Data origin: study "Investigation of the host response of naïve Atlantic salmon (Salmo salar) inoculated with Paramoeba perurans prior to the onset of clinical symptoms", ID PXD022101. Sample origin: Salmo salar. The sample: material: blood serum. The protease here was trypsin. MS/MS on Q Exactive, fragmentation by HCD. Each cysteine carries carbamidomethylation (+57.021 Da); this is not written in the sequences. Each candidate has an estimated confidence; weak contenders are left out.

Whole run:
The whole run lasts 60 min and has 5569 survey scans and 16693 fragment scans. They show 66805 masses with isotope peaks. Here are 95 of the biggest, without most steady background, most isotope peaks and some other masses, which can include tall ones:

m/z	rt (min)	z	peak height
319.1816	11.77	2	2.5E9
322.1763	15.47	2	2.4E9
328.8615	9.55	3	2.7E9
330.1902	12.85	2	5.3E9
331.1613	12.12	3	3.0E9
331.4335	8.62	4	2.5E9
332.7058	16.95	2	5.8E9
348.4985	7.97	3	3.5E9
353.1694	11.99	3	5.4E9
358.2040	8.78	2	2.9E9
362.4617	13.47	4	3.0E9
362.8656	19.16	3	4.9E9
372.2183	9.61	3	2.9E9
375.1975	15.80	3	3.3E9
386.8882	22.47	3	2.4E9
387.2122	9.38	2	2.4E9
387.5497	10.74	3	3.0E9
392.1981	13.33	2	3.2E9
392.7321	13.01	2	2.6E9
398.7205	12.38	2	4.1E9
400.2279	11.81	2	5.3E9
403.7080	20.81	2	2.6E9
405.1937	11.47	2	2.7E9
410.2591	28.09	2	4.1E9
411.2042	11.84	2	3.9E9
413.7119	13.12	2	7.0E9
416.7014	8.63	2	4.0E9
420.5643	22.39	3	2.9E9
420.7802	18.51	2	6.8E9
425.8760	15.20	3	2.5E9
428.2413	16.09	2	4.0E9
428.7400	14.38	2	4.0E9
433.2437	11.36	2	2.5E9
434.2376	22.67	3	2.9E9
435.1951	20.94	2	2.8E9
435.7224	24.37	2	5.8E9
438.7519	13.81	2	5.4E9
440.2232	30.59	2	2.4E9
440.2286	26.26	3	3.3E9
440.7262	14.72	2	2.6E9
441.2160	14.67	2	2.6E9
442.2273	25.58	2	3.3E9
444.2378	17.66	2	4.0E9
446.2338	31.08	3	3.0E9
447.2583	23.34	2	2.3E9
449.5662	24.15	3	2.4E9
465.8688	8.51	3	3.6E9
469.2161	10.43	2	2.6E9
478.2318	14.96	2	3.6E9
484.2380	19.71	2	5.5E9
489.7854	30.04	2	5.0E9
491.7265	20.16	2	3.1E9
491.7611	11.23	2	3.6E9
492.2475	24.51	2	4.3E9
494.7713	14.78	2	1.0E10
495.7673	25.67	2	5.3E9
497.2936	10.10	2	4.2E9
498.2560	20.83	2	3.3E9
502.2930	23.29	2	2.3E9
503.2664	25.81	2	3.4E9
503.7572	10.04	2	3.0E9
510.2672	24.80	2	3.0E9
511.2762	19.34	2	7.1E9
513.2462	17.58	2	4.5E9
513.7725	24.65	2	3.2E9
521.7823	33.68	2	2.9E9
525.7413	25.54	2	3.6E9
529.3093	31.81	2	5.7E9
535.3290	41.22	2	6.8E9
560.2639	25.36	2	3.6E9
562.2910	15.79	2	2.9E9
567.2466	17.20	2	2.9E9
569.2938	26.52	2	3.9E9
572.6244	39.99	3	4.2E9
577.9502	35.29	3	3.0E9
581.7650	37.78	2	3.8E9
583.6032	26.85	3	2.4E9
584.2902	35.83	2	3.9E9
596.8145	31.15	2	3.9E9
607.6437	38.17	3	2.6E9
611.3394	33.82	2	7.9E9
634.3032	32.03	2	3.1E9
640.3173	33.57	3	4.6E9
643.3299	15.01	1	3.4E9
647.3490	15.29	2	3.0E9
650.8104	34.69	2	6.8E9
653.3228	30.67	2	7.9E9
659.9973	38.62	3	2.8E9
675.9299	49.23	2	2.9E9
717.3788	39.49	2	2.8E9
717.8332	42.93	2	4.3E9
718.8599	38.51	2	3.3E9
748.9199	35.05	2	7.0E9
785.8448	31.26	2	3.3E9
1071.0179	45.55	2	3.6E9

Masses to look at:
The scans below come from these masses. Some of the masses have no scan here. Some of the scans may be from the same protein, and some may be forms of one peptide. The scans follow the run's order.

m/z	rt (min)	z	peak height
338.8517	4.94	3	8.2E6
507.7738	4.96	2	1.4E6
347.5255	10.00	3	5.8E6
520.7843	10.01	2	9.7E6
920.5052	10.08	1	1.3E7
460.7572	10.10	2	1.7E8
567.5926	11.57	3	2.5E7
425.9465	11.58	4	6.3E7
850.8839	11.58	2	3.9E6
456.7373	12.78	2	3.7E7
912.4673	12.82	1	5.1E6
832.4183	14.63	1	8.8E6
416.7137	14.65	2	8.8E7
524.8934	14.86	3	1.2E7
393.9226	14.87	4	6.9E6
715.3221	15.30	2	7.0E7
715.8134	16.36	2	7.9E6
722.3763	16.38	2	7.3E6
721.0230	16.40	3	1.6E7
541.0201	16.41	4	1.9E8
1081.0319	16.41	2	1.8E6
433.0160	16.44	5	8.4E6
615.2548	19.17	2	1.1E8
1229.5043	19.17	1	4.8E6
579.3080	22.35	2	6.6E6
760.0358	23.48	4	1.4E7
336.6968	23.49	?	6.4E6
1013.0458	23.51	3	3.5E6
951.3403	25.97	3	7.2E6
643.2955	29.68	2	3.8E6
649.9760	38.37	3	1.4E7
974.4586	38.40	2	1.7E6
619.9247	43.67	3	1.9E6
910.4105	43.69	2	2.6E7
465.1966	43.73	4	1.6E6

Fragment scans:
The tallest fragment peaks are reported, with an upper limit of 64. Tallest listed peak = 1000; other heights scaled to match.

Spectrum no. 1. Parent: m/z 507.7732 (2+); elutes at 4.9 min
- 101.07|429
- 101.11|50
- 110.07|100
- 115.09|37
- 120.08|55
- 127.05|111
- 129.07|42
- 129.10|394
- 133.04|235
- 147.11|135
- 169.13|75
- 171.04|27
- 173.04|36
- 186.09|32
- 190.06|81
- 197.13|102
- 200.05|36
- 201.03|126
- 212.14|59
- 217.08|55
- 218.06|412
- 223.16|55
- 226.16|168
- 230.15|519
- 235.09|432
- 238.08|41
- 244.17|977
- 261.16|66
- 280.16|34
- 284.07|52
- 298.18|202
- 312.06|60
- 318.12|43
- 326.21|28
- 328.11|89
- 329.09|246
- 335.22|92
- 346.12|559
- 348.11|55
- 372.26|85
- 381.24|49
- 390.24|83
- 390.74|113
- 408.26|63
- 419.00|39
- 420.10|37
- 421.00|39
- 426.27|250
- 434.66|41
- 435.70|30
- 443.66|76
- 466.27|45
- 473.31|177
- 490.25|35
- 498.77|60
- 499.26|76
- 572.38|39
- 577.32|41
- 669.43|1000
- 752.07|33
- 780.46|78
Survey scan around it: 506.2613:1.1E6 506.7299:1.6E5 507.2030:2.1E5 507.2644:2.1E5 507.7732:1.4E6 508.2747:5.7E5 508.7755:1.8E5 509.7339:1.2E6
Ranked matches:
  CGQPVTKPK [very strong, 99%]
Ion assignments: 101.07 = immonium Q | 101.11 = immonium K | 129.10 = y1-H2O | 133.04 = a1 | 147.11 = y1 | 169.13 = internal PV-CO | 186.09 = internal GQ | 190.06 = a2 | 197.13 = internal PV | 200.05 = b2-H2O | 212.14 = internal TK-H2O | 218.06 = b2 | 226.16 = y2-H2O | 230.15 = internal TK | 244.17 = y2 | 280.16 = internal PVT-H2O | 298.18 = internal PVT | 318.12 = a3 | 326.21 = y6-H2O^2 | 328.11 = b3-H2O | 329.09 = b3-NH3 | 335.22 = y6^2 | 346.12 = b3 | 372.26 = y3 | 390.24 = y7-H2O^2 | 390.74 = y7-NH3^2 | 426.27 = internal PVTK | 473.31 = y4 | 498.77 = precursor-H2O^2 | 499.26 = precursor-NH3^2 | 572.38 = y5 | 669.43 = y6 | 780.46 = y7-NH3

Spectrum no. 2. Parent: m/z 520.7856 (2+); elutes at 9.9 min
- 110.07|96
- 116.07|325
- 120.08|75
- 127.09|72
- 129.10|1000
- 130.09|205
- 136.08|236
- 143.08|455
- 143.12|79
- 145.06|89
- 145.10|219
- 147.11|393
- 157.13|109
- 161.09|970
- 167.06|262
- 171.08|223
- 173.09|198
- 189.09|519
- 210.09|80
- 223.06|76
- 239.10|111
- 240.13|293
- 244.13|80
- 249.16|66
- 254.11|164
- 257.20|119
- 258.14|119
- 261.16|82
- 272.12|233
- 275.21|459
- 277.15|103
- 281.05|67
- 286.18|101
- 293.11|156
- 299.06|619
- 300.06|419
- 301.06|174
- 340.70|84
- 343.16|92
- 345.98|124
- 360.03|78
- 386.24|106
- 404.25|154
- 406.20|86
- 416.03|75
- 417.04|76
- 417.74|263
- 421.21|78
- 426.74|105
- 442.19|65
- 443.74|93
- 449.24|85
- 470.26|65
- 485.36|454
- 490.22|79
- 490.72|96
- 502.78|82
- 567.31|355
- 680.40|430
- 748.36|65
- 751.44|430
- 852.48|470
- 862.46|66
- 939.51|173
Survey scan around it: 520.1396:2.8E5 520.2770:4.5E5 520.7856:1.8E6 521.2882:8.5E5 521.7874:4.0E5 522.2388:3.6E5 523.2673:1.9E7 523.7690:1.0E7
Ranked matches:
  TSTALYEKK [very strong, 99%]
Ion assignments: 129.10 = y1-H2O | 130.09 = y1-NH3 | 136.08 = immonium Y | 145.10 = internal TA-CO | 147.11 = y1 | 161.09 = a2 | 171.08 = b2-H2O | 173.09 = internal TA | 189.09 = b2 | 240.13 = internal EK-H2O | 249.16 = internal LY-CO | 257.20 = y2-H2O | 258.14 = internal EK | 272.12 = b3-H2O | 275.21 = y2 | 277.15 = internal LY | 286.18 = internal TAL | 293.11 = internal YE | 340.70 = y5^2 | 343.16 = b4-H2O | 386.24 = y3-H2O | 404.25 = y3 | 406.20 = internal LYE | 417.74 = y7-H2O^2 | 421.21 = internal YEK | 426.74 = y7^2 | 449.24 = internal TALY | 470.26 = y8^2 | 567.31 = y4 | 680.40 = y5 | 751.44 = y6 | 852.48 = y7 | 939.51 = y8

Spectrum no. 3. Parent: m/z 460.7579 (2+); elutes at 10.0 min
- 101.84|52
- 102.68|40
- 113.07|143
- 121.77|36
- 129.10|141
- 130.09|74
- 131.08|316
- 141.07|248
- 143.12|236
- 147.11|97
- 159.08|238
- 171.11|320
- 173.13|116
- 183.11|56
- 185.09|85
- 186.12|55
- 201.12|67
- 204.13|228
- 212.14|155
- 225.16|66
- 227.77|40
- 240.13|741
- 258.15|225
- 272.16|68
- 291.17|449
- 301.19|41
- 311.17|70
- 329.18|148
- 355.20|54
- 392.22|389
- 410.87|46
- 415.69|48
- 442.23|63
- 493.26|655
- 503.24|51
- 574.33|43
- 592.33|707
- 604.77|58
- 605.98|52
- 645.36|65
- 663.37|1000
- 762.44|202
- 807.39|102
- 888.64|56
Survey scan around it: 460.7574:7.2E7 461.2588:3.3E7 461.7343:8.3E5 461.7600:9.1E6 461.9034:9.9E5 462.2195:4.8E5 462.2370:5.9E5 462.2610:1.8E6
Ranked matches:
  GTVAVTTSGK [very strong, 99%]
Ion assignments: 129.10 = y1-H2O | 130.09 = y1-NH3 | 131.08 = a2 | 141.07 = b2-H2O | 143.12 = internal VA-CO | 147.11 = y1 | 159.08 = b2 | 171.11 = internal VA | 173.13 = internal TV-CO | 183.11 = internal TV-H2O | 186.12 = y2-H2O | 201.12 = internal TV | 204.13 = y2 | 240.13 = b3-H2O | 258.15 = b3 | 272.16 = internal TVA | 291.17 = y3 | 301.19 = a4 | 311.17 = b4-H2O | 329.18 = b4 | 392.22 = y4 | 493.26 = y5 | 592.33 = y6 | 645.36 = y7-H2O | 663.37 = y7 | 762.44 = y8

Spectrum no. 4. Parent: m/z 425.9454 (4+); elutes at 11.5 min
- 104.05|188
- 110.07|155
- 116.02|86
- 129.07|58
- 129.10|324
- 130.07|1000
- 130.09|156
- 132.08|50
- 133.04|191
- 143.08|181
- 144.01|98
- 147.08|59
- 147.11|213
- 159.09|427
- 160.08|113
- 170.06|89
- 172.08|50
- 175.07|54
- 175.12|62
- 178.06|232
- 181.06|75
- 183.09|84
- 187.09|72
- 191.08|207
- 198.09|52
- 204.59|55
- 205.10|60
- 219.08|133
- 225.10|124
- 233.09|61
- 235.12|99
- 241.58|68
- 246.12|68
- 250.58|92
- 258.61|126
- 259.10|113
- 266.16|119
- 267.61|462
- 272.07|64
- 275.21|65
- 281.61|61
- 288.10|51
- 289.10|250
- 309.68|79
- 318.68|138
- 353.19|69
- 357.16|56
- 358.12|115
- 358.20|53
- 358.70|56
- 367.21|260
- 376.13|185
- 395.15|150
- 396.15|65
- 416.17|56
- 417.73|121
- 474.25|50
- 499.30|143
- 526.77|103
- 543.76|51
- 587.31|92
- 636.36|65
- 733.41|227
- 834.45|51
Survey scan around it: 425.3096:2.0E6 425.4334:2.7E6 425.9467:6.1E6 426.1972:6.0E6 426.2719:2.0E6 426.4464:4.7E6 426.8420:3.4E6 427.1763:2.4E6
Ranked matches:
  CQSWSSMTPHSHKK [very strong, 99%]
Ion assignments: 104.05 = immonium M | 110.07 = immonium H | 129.10 = y1-H2O | 130.09 = y1-NH3 | 133.04 = a1 | 147.11 = y1 | 159.09 = immonium W | 272.07 = b2-NH3 | 275.21 = y2 | 289.10 = b2 | 309.68 = y5-H2O^2 | 318.68 = y5^2 | 353.19 = internal SHK | 358.12 = b3-H2O | 358.20 = y6-H2O^2 | 367.21 = y6^2 | 376.13 = b3 | 417.73 = y7^2 | 474.25 = y8-H2O^2 | 499.30 = y4 | 526.77 = y9^2 | 587.31 = internal PHSHK | 636.36 = y5 | 733.41 = y6 | 834.45 = y7

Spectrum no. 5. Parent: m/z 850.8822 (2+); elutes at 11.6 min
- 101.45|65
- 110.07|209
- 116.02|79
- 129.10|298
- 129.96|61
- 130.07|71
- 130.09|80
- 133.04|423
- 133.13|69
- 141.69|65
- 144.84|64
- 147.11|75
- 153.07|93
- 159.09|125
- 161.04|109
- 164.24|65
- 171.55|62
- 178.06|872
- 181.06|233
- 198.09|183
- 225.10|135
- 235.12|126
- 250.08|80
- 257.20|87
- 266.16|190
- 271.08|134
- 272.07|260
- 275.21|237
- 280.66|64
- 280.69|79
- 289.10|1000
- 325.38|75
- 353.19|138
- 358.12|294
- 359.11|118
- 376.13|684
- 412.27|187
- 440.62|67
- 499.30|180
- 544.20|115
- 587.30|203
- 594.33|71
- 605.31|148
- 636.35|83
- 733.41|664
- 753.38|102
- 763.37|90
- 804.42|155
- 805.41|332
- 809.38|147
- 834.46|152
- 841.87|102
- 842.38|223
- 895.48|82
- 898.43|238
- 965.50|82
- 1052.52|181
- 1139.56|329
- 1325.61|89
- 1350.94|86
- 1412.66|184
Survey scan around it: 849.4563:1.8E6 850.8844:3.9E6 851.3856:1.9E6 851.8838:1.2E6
The same neutral mass as scan 4, at another charge and at about the same time. The peaks in common include that scan's b2, b3, y1, y2, y4, y6 and y7.
Ranked matches:
  CQSWSSMTPHSHKK [very strong, 99%]
Ion assignments: 110.07 = immonium H | 129.10 = y1-H2O | 130.09 = y1-NH3 | 133.04 = a1 | 147.11 = y1 | 159.09 = immonium W | 225.10 = internal HS | 235.12 = internal PH | 257.20 = y2-H2O | 266.16 = internal HK | 271.08 = b2-H2O | 272.07 = b2-NH3 | 275.21 = y2 | 289.10 = b2 | 353.19 = internal SHK | 358.12 = b3-H2O | 359.11 = b3-NH3 | 376.13 = b3 | 412.27 = y3 | 499.30 = y4 | 544.20 = b4-H2O | 587.30 = internal PHSHK | 733.41 = y6 | 834.46 = y7 | 841.87 = precursor-H2O^2 | 842.38 = precursor-NH3^2 | 965.50 = y8 | 1052.52 = y9 | 1139.56 = y10

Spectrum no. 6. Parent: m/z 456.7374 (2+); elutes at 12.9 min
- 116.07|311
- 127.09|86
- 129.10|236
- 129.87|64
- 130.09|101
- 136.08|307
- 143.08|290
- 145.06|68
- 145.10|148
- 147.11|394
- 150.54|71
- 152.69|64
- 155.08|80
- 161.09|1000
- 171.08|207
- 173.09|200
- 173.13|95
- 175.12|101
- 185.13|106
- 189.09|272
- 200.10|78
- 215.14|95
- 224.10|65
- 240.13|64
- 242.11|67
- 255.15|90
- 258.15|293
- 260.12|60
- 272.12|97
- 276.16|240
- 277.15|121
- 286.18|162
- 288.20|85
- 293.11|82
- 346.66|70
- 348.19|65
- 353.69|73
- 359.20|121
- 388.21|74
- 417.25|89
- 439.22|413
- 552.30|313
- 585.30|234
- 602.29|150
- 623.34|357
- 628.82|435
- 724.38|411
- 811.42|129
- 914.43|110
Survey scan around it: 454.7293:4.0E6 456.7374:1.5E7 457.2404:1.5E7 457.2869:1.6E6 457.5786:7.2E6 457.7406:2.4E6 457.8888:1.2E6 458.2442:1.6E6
Relative to scan 2, the neutral mass is about 128.10 Da lighter. The peaks in common include that scan's b2 and y1. Moved by the same mass: that scan's y3 to 276.16 (y2 here), y4 to 439.22 (y3 here), y5 to 552.30 (y4 here), y6 to 623.34 (y5 here), y7 to 724.38 (y6 here).
Ranked matches:
  TSTALYEK [very strong, 99%]
Ion assignments: 129.10 = y1-H2O | 130.09 = y1-NH3 | 136.08 = immonium Y | 145.10 = internal TA-CO | 147.11 = y1 | 155.08 = internal TA-H2O | 161.09 = a2 | 171.08 = b2-H2O | 173.09 = internal TA | 185.13 = internal AL | 189.09 = b2 | 258.15 = y2-H2O | 272.12 = b3-H2O | 276.16 = y2 | 277.15 = internal LY | 286.18 = internal TAL | 293.11 = internal YE | 348.19 = internal ALY | 353.69 = y6-H2O^2 | 439.22 = y3 | 552.30 = y4 | 623.34 = y5 | 724.38 = y6 | 811.42 = y7

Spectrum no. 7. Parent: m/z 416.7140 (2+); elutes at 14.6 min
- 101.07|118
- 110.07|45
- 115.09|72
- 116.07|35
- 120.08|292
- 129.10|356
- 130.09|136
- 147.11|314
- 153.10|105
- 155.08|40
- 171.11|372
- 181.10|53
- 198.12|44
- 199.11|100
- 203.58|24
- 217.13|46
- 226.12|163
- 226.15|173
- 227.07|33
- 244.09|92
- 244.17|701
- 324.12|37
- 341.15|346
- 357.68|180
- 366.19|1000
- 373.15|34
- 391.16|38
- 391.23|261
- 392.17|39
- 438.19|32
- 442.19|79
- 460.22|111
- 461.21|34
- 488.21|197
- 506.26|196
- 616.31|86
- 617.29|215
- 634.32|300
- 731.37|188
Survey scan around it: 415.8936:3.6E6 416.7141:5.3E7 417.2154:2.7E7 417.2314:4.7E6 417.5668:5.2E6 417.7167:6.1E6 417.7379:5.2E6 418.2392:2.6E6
Ranked matches:
  TPQDFPK [very strong, 99%]
Ion assignments: 101.07 = immonium Q | 120.08 = immonium F | 129.10 = y1-H2O | 130.09 = y1-NH3 | 147.11 = y1 | 171.11 = a2 | 181.10 = b2-H2O | 198.12 = internal PQ-CO | 199.11 = b2 | 226.12 = internal PQ | 226.15 = y2-H2O | 244.09 = internal QD | 244.17 = y2 | 341.15 = internal PQD | 357.68 = y6-NH3^2 | 366.19 = y6^2 | 391.23 = y3 | 442.19 = b4 | 488.21 = internal PQDF | 506.26 = y4 | 616.31 = y5-H2O | 617.29 = y5-NH3 | 634.32 = y5 | 731.37 = y6

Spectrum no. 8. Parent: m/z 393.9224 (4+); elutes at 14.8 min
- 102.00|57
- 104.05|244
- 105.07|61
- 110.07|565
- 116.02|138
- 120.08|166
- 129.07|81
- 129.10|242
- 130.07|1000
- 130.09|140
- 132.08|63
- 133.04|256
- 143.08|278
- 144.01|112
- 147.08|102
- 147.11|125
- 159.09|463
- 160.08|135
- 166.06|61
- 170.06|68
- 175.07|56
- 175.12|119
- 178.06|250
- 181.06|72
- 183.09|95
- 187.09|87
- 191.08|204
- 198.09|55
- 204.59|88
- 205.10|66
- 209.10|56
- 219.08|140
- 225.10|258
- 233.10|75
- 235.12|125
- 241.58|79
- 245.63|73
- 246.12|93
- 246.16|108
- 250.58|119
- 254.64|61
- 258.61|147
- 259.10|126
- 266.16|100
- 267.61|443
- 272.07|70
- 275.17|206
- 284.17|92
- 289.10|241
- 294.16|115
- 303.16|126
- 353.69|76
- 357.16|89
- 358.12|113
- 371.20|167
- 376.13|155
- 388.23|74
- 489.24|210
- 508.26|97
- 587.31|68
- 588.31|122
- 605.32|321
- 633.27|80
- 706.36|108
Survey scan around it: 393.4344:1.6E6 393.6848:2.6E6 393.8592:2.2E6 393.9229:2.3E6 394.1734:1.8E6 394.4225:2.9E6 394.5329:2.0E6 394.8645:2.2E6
Compared with scan 5, the neutral mass is about 128.09 Da lighter. Recurring here: scan 5's b2, b3 and y1. Moved by the same mass: that scan's y3 to 284.17 (y2 here), y4 to 371.20 (y3 here), y6 to 605.32 (y5 here), y7 to 706.36 (y6 here).
Ranked matches:
  CQSWSSMTPHSHK [very strong, 99%]
Ion assignments: 104.05 = immonium M | 110.07 = immonium H | 129.10 = y1-H2O | 130.09 = y1-NH3 | 133.04 = a1 | 147.11 = y1 | 159.09 = immonium W | 245.63 = y4-H2O^2 | 246.12 = y4-NH3^2 | 254.64 = y4^2 | 266.16 = y2-H2O | 272.07 = b2-NH3 | 284.17 = y2 | 289.10 = b2 | 294.16 = y5-H2O^2 | 303.16 = y5^2 | 353.69 = y6^2 | 358.12 = b3-H2O | 371.20 = y3 | 376.13 = b3 | 508.26 = y4 | 587.31 = y5-H2O | 605.32 = y5 | 706.36 = y6

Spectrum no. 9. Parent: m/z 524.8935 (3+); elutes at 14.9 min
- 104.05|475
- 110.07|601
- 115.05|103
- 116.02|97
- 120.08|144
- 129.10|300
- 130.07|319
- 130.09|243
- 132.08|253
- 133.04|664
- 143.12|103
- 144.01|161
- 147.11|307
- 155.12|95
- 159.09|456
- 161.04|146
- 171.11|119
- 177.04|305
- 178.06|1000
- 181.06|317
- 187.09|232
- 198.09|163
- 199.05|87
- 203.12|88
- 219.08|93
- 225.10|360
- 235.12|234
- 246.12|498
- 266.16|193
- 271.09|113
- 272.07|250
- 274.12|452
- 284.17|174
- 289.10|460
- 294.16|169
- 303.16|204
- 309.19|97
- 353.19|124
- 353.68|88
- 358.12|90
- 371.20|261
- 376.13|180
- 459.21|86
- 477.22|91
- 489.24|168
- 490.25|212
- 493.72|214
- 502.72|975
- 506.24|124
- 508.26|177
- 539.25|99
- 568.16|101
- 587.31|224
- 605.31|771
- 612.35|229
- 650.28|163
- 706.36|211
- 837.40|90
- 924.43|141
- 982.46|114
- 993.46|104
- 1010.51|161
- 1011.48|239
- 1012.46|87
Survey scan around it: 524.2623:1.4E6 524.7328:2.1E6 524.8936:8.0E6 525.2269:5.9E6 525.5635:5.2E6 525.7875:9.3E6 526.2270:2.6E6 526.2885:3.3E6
The same neutral mass as scan 8, at another charge and at about the same time. The peaks in common include scan 8's y1, y2, y3, y4, y5, y5^2, y6 and y6^2.
Ranked matches:
  CQSWSSMTPHSHK [very strong, 99%]
Ion assignments: 104.05 = immonium M | 110.07 = immonium H | 129.10 = y1-H2O | 130.09 = y1-NH3 | 133.04 = a1 | 147.11 = y1 | 159.09 = immonium W | 219.08 = internal SM | 225.10 = internal HS | 235.12 = internal PH | 246.12 = y4-NH3^2 | 266.16 = y2-H2O | 271.09 = b2-H2O | 272.07 = b2-NH3 | 274.12 = internal SW | 284.17 = y2 | 289.10 = b2 | 294.16 = y5-H2O^2 | 303.16 = y5^2 | 353.19 = y3-H2O | 353.68 = y6^2 | 358.12 = b3-H2O | 371.20 = y3 | 376.13 = b3 | 459.21 = internal PHSH | 490.25 = y4-H2O | 506.24 = y9^2 | 508.26 = y4 | 587.31 = y5-H2O | 605.31 = y5 | 706.36 = y6 | 837.40 = y7 | 924.43 = y8 | 993.46 = y9-H2O | 1011.48 = y9

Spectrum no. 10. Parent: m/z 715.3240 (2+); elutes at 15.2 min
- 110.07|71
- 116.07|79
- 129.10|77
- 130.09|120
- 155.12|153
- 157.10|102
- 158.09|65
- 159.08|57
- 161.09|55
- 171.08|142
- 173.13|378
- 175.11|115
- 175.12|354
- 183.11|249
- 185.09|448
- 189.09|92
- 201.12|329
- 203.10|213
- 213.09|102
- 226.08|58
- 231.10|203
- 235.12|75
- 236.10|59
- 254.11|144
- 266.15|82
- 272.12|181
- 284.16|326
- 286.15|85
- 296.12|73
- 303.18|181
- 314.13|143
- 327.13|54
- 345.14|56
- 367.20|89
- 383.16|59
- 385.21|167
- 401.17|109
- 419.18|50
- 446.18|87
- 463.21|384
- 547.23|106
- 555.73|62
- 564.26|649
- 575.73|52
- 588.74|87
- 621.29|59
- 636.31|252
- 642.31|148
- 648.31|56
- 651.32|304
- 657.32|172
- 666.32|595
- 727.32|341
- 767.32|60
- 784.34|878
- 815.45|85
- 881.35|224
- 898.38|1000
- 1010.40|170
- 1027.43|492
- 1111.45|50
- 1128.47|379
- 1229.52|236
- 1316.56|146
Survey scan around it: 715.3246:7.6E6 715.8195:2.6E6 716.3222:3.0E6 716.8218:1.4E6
Ranked matches:
  ISTTENGYTCQR [very strong, 99%]
Ion assignments: 158.09 = y1-NH3 | 161.09 = internal ST-CO | 171.08 = internal ST-H2O | 173.13 = a2 | 175.11 = internal TT-CO | 175.12 = y1 | 183.11 = b2-H2O | 185.09 = internal TT-H2O | 189.09 = internal ST | 201.12 = b2 | 203.10 = internal TT | 213.09 = internal TE-H2O | 231.10 = internal TE | 284.16 = b3-H2O | 286.15 = y2-NH3 | 303.18 = y2 | 327.13 = internal TEN-H2O | 345.14 = internal TEN | 385.21 = b4-H2O | 419.18 = internal STTE | 446.18 = y3-NH3 | 463.21 = y3 | 547.23 = y4-NH3 | 555.73 = y9-H2O^2 | 564.26 = y4 | 727.32 = y5 | 767.32 = y6-NH3 | 784.34 = y6 | 881.35 = y7-NH3 | 898.38 = y7 | 1010.40 = y8-NH3 | 1027.43 = y8 | 1111.45 = y9-NH3 | 1128.47 = y9 | 1229.52 = y10 | 1316.56 = y11

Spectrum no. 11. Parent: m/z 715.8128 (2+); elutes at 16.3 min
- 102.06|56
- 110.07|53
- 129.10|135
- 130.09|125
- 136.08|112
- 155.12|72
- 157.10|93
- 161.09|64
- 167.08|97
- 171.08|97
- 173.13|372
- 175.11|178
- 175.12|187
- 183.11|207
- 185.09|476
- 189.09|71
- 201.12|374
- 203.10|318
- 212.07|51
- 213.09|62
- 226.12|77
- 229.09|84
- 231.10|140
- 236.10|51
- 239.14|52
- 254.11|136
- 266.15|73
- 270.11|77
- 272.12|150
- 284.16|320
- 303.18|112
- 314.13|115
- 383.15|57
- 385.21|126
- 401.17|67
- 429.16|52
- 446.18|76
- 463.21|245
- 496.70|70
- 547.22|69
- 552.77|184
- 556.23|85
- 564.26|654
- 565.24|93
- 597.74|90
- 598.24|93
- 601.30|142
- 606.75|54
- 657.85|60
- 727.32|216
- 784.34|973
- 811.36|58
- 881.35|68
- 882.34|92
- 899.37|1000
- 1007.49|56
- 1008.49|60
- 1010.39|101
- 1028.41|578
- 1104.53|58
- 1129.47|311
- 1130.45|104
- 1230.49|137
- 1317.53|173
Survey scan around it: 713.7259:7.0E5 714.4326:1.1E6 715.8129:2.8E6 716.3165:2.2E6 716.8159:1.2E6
Relative to scan 10, the neutral mass is about 0.98 Da heavier. Shared peaks include that scan's b2, y1, y2, y3, y4, y5 and y6. Moved by the same mass: that scan's y7 to 899.37, y8 to 1028.41, y9 to 1129.47, y10 to 1230.49, y11 to 1317.53.
Ranked matches:
  ISTTEN(deam)GYTCQR [very strong, 99%]
Ion assignments: 102.06 = immonium E | 136.08 = immonium Y | 161.09 = internal ST-CO | 171.08 = internal ST-H2O | 173.13 = a2 | 175.11 = internal TT-CO | 175.12 = y1 | 183.11 = b2-H2O | 185.09 = internal TT-H2O | 189.09 = internal ST | 201.12 = b2 | 203.10 = internal TT | 213.09 = internal TE-H2O | 231.10 = internal TE | 284.16 = b3-H2O | 303.18 = y2 | 385.21 = b4-H2O | 446.18 = y3-NH3 | 463.21 = y3 | 547.22 = y4-NH3 | 556.23 = y9-H2O^2 | 564.26 = y4 | 606.75 = y10-H2O^2 | 727.32 = y5 | 784.34 = y6 | 881.35 = y7-H2O | 882.34 = y7-NH3 | 899.37 = y7 | 1010.39 = y8-H2O | 1028.41 = y8 | 1129.47 = y9 | 1230.49 = y10 | 1317.53 = y11

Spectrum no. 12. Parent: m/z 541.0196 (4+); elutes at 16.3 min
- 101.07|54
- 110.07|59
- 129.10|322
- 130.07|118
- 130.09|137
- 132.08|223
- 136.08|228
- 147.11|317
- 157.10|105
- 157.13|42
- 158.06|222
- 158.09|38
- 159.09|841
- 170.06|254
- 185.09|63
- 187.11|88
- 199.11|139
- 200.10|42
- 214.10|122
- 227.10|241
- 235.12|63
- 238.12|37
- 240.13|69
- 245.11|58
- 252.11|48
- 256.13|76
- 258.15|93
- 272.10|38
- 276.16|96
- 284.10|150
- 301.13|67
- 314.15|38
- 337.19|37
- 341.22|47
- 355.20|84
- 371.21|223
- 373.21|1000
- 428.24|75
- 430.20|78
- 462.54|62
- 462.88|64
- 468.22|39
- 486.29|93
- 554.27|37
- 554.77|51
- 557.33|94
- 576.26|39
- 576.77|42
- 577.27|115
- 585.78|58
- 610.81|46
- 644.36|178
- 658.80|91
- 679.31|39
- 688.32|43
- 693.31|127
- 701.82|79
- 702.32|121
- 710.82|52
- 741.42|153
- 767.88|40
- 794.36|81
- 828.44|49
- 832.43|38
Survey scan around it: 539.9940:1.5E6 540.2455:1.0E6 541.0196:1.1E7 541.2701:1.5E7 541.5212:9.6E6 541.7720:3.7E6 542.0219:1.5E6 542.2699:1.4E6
Ranked matches:
  WNAQKPHNHGYSPSALPEK [very strong, 99%]
Ion assignments: 101.07 = immonium Q | 110.07 = immonium H | 129.10 = y1-H2O | 130.09 = y1-NH3 | 136.08 = immonium Y | 147.11 = y1 | 157.10 = internal SP-CO | 159.09 = immonium W | 185.09 = internal SP | 187.11 = y3^2 | 199.11 = internal PE-CO | 200.10 = internal AQ | 227.10 = internal PE | 235.12 = internal PH | 238.12 = internal PSA-H2O | 252.11 = internal HN | 256.13 = internal PSA | 258.15 = y2-H2O | 276.16 = y2 | 284.10 = b2-NH3 | 301.13 = b2 | 314.15 = internal NAQ | 355.20 = y3-H2O | 371.21 = y7^2 | 373.21 = y3 | 486.29 = y4 | 557.33 = y5 | 576.77 = b10-H2O^2 | 577.27 = b10-NH3^2 | 585.78 = b10^2 | 644.36 = y6 | 658.80 = b11-NH3^2 | 701.82 = b12-H2O^2 | 702.32 = b12-NH3^2 | 710.82 = b12^2 | 741.42 = y7 | 794.36 = b14-NH3^2 | 828.44 = y8

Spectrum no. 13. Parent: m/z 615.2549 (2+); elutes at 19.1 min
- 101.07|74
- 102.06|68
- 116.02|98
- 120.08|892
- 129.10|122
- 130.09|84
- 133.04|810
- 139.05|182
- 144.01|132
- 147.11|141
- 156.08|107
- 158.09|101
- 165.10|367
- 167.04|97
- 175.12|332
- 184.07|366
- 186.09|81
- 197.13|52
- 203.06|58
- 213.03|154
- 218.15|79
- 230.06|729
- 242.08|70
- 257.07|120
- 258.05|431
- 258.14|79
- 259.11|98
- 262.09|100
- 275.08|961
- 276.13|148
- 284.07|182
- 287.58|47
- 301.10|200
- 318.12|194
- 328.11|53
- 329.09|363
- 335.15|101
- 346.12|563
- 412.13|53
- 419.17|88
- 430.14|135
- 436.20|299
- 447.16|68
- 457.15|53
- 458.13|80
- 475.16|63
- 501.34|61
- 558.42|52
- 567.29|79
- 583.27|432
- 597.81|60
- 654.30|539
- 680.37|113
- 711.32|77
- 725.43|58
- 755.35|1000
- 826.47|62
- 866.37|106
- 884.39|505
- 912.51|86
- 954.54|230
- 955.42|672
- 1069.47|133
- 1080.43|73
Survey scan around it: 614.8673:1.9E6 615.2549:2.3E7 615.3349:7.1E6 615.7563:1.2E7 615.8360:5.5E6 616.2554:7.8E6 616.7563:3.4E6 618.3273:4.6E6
Ranked matches:
  CNAETAFTCR [very strong, 99%]
Ion assignments: 102.06 = immonium E | 120.08 = immonium F | 133.04 = a1 | 158.09 = y1-NH3 | 175.12 = y1 | 186.09 = internal NA | 257.07 = b2-H2O | 258.05 = b2-NH3 | 262.09 = internal TC | 275.08 = b2 | 318.12 = a3 | 328.11 = b3-H2O | 329.09 = b3-NH3 | 335.15 = y2 | 346.12 = b3 | 419.17 = y3-NH3 | 436.20 = y3 | 447.16 = a4 | 457.15 = b4-H2O | 458.13 = b4-NH3 | 475.16 = b4 | 583.27 = y4 | 654.30 = y5 | 755.35 = y6 | 866.37 = y7-H2O | 884.39 = y7 | 955.42 = y8 | 1069.47 = y9

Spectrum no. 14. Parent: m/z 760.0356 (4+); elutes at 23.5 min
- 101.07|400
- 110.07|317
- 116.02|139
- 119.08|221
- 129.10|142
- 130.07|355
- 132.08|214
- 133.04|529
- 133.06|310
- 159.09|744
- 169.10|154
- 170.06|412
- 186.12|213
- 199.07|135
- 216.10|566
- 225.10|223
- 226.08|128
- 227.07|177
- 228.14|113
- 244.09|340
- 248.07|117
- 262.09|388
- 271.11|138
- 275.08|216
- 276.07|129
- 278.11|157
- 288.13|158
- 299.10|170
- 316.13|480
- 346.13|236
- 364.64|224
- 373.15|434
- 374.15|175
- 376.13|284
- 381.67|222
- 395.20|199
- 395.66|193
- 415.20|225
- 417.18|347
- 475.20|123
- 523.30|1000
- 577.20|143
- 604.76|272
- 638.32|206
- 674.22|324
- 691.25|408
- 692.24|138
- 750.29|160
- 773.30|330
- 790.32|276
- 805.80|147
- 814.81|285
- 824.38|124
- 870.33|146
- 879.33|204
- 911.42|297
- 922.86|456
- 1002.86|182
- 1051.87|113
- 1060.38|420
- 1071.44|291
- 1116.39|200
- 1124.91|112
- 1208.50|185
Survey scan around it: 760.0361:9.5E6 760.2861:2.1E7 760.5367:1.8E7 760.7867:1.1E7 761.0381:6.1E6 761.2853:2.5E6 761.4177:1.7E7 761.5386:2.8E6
Ranked matches:
  WETCNVQDCSEECMHCSGEDYRGK [very strong, 99%]
Ion assignments: 101.07 = immonium Q | 110.07 = immonium H | 129.10 = y1-H2O | 133.04 = immonium C(cam) | 159.09 = immonium W | 186.12 = y2-H2O | 228.14 = internal VQ | 244.09 = internal QD | 248.07 = internal CS | 262.09 = internal TC | 275.08 = internal CN | 276.07 = internal DC | 288.13 = a2 | 316.13 = b2 | 346.13 = internal SEE | 374.15 = internal CNV | 376.13 = internal TCN | 417.18 = b3 | 475.20 = internal TCNV | 523.30 = y4 | 577.20 = b4 | 604.76 = y10^2 | 638.32 = y5 | 674.22 = b5-NH3 | 691.25 = b5 | 750.29 = y12^2 | 773.30 = b6-NH3 | 790.32 = b6 | 805.80 = y13-H2O^2 | 814.81 = y13^2 | 824.38 = y7 | 870.33 = y14-H2O^2 | 879.33 = y14^2 | 911.42 = y8 | 922.86 = y15^2 | 1002.86 = y16^2 | 1051.87 = y17-NH3^2 | 1060.38 = y17^2 | 1071.44 = y9 | 1208.50 = y10

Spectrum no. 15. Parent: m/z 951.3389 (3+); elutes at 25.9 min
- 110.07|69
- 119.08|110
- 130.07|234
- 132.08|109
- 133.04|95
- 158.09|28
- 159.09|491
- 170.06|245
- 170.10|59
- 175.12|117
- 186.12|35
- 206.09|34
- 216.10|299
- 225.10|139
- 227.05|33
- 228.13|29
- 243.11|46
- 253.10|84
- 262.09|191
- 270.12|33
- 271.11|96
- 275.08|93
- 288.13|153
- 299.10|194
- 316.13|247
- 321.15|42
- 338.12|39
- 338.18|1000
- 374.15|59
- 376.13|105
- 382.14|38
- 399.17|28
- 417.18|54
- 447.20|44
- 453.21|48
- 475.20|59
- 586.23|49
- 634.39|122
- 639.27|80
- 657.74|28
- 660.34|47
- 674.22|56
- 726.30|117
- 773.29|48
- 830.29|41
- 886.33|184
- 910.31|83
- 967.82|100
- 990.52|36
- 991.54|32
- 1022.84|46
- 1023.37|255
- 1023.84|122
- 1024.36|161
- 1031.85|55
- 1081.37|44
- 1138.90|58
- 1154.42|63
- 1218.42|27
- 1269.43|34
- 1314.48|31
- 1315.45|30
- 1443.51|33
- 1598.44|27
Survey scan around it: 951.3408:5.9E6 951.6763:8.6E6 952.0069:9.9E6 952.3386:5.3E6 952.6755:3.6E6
Against scan 14, this peptide measures about 185.12 Da lighter. Recurring here: that scan's b2 and b3. Moved by the same mass: that scan's y4 to 338.18 (y2 here), y5 to 453.21 (y3 here), y7 to 639.27 (y5 here), y8 to 726.30 (y6 here), y9 to 886.33 (y7 here).
Ranked matches:
  WETCNVQDCSEECMHCSGEDYR [very strong, 99%]
Ion assignments: 110.07 = immonium H | 133.04 = immonium C(cam) | 158.09 = y1-NH3 | 159.09 = immonium W | 175.12 = y1 | 228.13 = internal VQ | 262.09 = internal TC | 275.08 = internal CN | 288.13 = a2 | 316.13 = b2 | 321.15 = y2-NH3 | 338.18 = y2 | 374.15 = internal CNV | 376.13 = internal TCN | 399.17 = b3-H2O | 417.18 = b3 | 453.21 = y3 | 475.20 = internal TCNV | 639.27 = y5 | 657.74 = y10^2 | 674.22 = b5-NH3 | 726.30 = y6 | 773.29 = b6-NH3 | 830.29 = y13^2 | 886.33 = y7 | 910.31 = y14^2 | 967.82 = y15^2 | 1022.84 = y16-H2O^2 | 1031.85 = y16^2 | 1081.37 = y17^2 | 1154.42 = y9 | 1218.42 = y19^2 | 1314.48 = y10 | 1443.51 = y11

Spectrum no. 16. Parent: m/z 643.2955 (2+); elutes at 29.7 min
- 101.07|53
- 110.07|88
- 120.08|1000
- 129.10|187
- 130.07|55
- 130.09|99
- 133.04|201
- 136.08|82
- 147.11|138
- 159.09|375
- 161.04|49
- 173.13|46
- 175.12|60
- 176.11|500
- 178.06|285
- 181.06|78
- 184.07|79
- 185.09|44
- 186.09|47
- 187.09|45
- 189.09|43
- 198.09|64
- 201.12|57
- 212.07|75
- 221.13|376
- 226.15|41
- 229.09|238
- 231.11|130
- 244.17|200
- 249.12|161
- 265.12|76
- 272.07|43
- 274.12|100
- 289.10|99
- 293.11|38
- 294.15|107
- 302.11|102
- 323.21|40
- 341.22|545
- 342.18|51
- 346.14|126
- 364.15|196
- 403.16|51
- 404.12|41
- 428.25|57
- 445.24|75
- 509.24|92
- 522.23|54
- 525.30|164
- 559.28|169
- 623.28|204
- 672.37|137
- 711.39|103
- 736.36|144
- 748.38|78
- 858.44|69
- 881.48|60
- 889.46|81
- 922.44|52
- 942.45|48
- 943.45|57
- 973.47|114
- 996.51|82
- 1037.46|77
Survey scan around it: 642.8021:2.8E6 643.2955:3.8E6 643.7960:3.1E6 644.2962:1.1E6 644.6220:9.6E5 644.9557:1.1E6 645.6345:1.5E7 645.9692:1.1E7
Ranked matches:
  FTDWINSQM(ox)K [very strong, 99%]
Ion assignments: 101.07 = immonium Q | 120.08 = immonium F | 129.10 = y1-H2O | 130.09 = y1-NH3 | 147.11 = y1 | 159.09 = immonium W | 221.13 = a2 | 231.11 = b2-H2O | 249.12 = b2 | 294.15 = y2 | 346.14 = b3-H2O | 364.15 = b3 | 403.16 = internal TDW | 445.24 = y4-CH4SO | 509.24 = y4 | 559.28 = y5-CH4SO | 623.28 = y5 | 672.37 = y6-CH4SO | 736.36 = y6 | 858.44 = y7-CH4SO | 922.44 = y7 | 973.47 = y8-CH4SO | 1037.46 = y8

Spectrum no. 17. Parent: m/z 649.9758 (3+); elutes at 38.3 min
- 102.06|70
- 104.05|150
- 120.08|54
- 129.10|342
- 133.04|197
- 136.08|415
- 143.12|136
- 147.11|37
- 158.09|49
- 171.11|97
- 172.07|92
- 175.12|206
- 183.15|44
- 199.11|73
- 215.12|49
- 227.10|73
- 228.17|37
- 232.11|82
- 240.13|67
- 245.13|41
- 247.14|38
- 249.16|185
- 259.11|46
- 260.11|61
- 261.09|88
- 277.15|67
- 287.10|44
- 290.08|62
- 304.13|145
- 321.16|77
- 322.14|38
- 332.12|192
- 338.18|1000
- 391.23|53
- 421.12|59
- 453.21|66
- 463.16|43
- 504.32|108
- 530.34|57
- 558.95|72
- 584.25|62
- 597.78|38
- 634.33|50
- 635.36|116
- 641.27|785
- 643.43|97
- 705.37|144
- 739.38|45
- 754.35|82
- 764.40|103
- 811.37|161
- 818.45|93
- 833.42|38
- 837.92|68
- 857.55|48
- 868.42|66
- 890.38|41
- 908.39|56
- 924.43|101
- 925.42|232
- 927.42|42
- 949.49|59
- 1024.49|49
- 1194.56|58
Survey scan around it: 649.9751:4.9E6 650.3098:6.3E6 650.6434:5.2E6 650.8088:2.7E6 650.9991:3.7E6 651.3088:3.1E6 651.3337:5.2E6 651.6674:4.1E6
Ranked matches:
  KVYLMECVNGIGMDYR [very strong, 99%]
Ion assignments: 102.06 = immonium E | 104.05 = immonium M | 133.04 = immonium C(cam) | 136.08 = immonium Y | 143.12 = internal GI-CO | 158.09 = y1-NH3 | 171.11 = internal GI | 172.07 = internal NG | 175.12 = y1 | 228.17 = b2 | 232.11 = internal CV-CO | 245.13 = internal LM | 249.16 = internal YL-CO | 260.11 = internal CV | 261.09 = internal ME | 277.15 = internal YL | 290.08 = internal EC | 321.16 = y2-NH3 | 338.18 = y2 | 391.23 = b3 | 421.12 = internal MEC | 453.21 = y3 | 504.32 = b4 | 584.25 = y4 | 597.78 = b10^2 | 635.36 = b5 | 641.27 = y5 | 754.35 = y6 | 764.40 = b6 | 811.37 = y7 | 908.39 = y8-NH3 | 924.43 = b7 | 925.42 = y8 | 1024.49 = y9 | 1194.56 = b10

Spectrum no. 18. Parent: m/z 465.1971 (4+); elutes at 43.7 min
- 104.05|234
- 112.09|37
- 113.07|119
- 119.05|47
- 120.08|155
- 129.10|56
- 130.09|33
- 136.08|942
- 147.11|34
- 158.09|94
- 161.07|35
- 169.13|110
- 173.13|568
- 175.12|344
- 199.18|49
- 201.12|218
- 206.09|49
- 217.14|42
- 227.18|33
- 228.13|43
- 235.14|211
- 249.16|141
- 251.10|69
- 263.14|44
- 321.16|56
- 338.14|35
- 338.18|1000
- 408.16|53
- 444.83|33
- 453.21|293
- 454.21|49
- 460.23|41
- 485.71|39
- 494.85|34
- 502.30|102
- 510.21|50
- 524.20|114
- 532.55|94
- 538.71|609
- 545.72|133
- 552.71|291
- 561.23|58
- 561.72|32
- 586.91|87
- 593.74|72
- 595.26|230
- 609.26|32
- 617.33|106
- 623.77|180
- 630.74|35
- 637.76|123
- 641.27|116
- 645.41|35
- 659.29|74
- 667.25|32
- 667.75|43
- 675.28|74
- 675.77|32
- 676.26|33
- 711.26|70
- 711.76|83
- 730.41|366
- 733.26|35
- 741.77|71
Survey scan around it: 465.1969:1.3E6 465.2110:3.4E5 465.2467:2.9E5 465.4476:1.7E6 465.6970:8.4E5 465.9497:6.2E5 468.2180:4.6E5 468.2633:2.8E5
Relative to scan 17, this peptide measures about 90.15 Da lighter. Recurring here: scan 17's y1, y2, y3 and y5.
Ranked matches:
  VYLMECVNGIGMDYR with a calcium ion in place of two protons (+37.947 Da) (unlocalised) [strong, 90%]
Ion assignments: 104.05 = immonium M | 112.09 = immonium R-NH3 | 136.08 = immonium Y | 158.09 = y1-NH3 | 175.12 = y1 | 228.13 = internal GIG | 235.14 = a2 | 263.14 = b2 | 321.16 = y2-NH3 | 338.18 = y2 | 453.21 = y3 | 454.21 = y8-H2O^2 | 641.27 = y5 | 667.25 = y11-H2O^2 | 667.75 = y11-NH3^2 | 676.26 = y11^2 | 733.26 = y12-NH3^2 | 741.77 = y12^2

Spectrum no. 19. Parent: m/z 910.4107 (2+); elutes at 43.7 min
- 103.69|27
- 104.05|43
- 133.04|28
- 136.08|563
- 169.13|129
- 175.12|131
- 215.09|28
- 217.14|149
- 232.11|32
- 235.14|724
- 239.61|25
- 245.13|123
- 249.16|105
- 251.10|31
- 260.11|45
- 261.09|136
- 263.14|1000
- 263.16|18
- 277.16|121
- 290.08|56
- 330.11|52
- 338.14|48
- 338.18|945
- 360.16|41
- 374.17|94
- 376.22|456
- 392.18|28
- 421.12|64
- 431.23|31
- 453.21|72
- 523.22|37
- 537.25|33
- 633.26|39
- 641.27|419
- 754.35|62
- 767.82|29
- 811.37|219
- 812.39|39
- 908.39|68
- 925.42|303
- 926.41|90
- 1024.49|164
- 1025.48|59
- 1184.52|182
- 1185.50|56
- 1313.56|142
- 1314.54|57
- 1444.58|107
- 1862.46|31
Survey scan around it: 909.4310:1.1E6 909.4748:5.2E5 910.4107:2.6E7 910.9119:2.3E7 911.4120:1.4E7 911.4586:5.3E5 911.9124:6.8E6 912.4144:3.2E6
Relative to scan 18, this peptide measures about 37.95 Da lighter. Shared peaks include that scan's b2, y1, y2, y3 and y5.
Ranked matches:
  VYLMECVNGIGMDYR [very strong, 99%]
Ion assignments: 104.05 = immonium M | 133.04 = immonium C(cam) | 136.08 = immonium Y | 175.12 = y1 | 232.11 = internal CV-CO | 235.14 = a2 | 245.13 = b2-H2O | 249.16 = internal YL-CO | 260.11 = internal CV | 261.09 = internal ME | 263.14 = b2 | 277.16 = internal YL | 290.08 = internal EC | 338.18 = y2 | 374.17 = internal LME | 376.22 = b3 | 421.12 = internal MEC | 453.21 = y3 | 641.27 = y5 | 754.35 = y6 | 811.37 = y7 | 908.39 = y8-NH3 | 925.42 = y8 | 1024.49 = y9 | 1184.52 = y10 | 1313.56 = y11

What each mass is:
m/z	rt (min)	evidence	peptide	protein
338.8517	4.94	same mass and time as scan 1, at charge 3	CGQPVTKPK	plg
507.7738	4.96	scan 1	CGQPVTKPK	plg
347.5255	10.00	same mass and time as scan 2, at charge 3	TSTALYEKK	plg
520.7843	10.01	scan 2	TSTALYEKK	plg
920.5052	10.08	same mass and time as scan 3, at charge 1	GTVAVTTSGK	plg
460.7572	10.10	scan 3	GTVAVTTSGK	plg
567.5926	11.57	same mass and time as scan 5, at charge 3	CQSWSSMTPHSHKK	plg
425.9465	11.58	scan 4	CQSWSSMTPHSHKK	plg
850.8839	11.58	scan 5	CQSWSSMTPHSHKK	plg
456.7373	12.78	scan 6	TSTALYEK	plg
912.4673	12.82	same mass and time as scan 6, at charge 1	TSTALYEK	plg
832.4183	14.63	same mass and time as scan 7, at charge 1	TPQDFPK	plg
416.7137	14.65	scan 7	TPQDFPK	plg
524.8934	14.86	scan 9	CQSWSSMTPHSHK	plg
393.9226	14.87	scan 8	CQSWSSMTPHSHK	plg
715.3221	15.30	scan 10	ISTTENGYTCQR	plg
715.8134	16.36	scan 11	ISTTEN(deam)GYTCQR	plg
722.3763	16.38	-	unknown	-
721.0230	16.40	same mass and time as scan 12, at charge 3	WNAQKPHNHGYSPSALPEK	plg
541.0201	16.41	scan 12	WNAQKPHNHGYSPSALPEK	plg
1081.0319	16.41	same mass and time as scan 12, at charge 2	WNAQKPHNHGYSPSALPEK	plg
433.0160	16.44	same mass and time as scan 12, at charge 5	WNAQKPHNHGYSPSALPEK	plg
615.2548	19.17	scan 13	CNAETAFTCR	plg
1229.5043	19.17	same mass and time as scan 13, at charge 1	CNAETAFTCR	plg
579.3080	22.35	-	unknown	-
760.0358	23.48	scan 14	WETCNVQDCSEECMHCSGEDYRGK	plg
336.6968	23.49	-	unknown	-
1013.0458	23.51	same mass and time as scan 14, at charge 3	WETCNVQDCSEECMHCSGEDYRGK	plg
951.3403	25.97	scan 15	WETCNVQDCSEECMHCSGEDYR	plg
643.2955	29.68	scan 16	FTDWINSQM(ox)K	plg
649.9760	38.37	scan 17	KVYLMECVNGIGMDYR	plg
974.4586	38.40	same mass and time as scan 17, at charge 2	KVYLMECVNGIGMDYR	plg
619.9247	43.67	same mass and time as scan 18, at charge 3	VYLMECVNGIGMDYR, carrying a calcium ion in place of two protons (+37.947 Da) at an undetermined site	plg
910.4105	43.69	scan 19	VYLMECVNGIGMDYR	plg
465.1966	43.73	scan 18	VYLMECVNGIGMDYR + a calcium ion in place of two protons (+37.947 Da) (site open)	plg

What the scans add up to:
- Scans 1, 2, 3, 4, 5, 6, 7, 8, 9, 10, 11, 12, 13, 14, 15, 16, 17, 18 and 19: 15 peptides of Plasminogen (plg, A0A1S3S8H0). These scans cover residues 52-61, 88-111, 172-226, 284-293, 390-410, 561-569 and 793-802 of its 805 residues.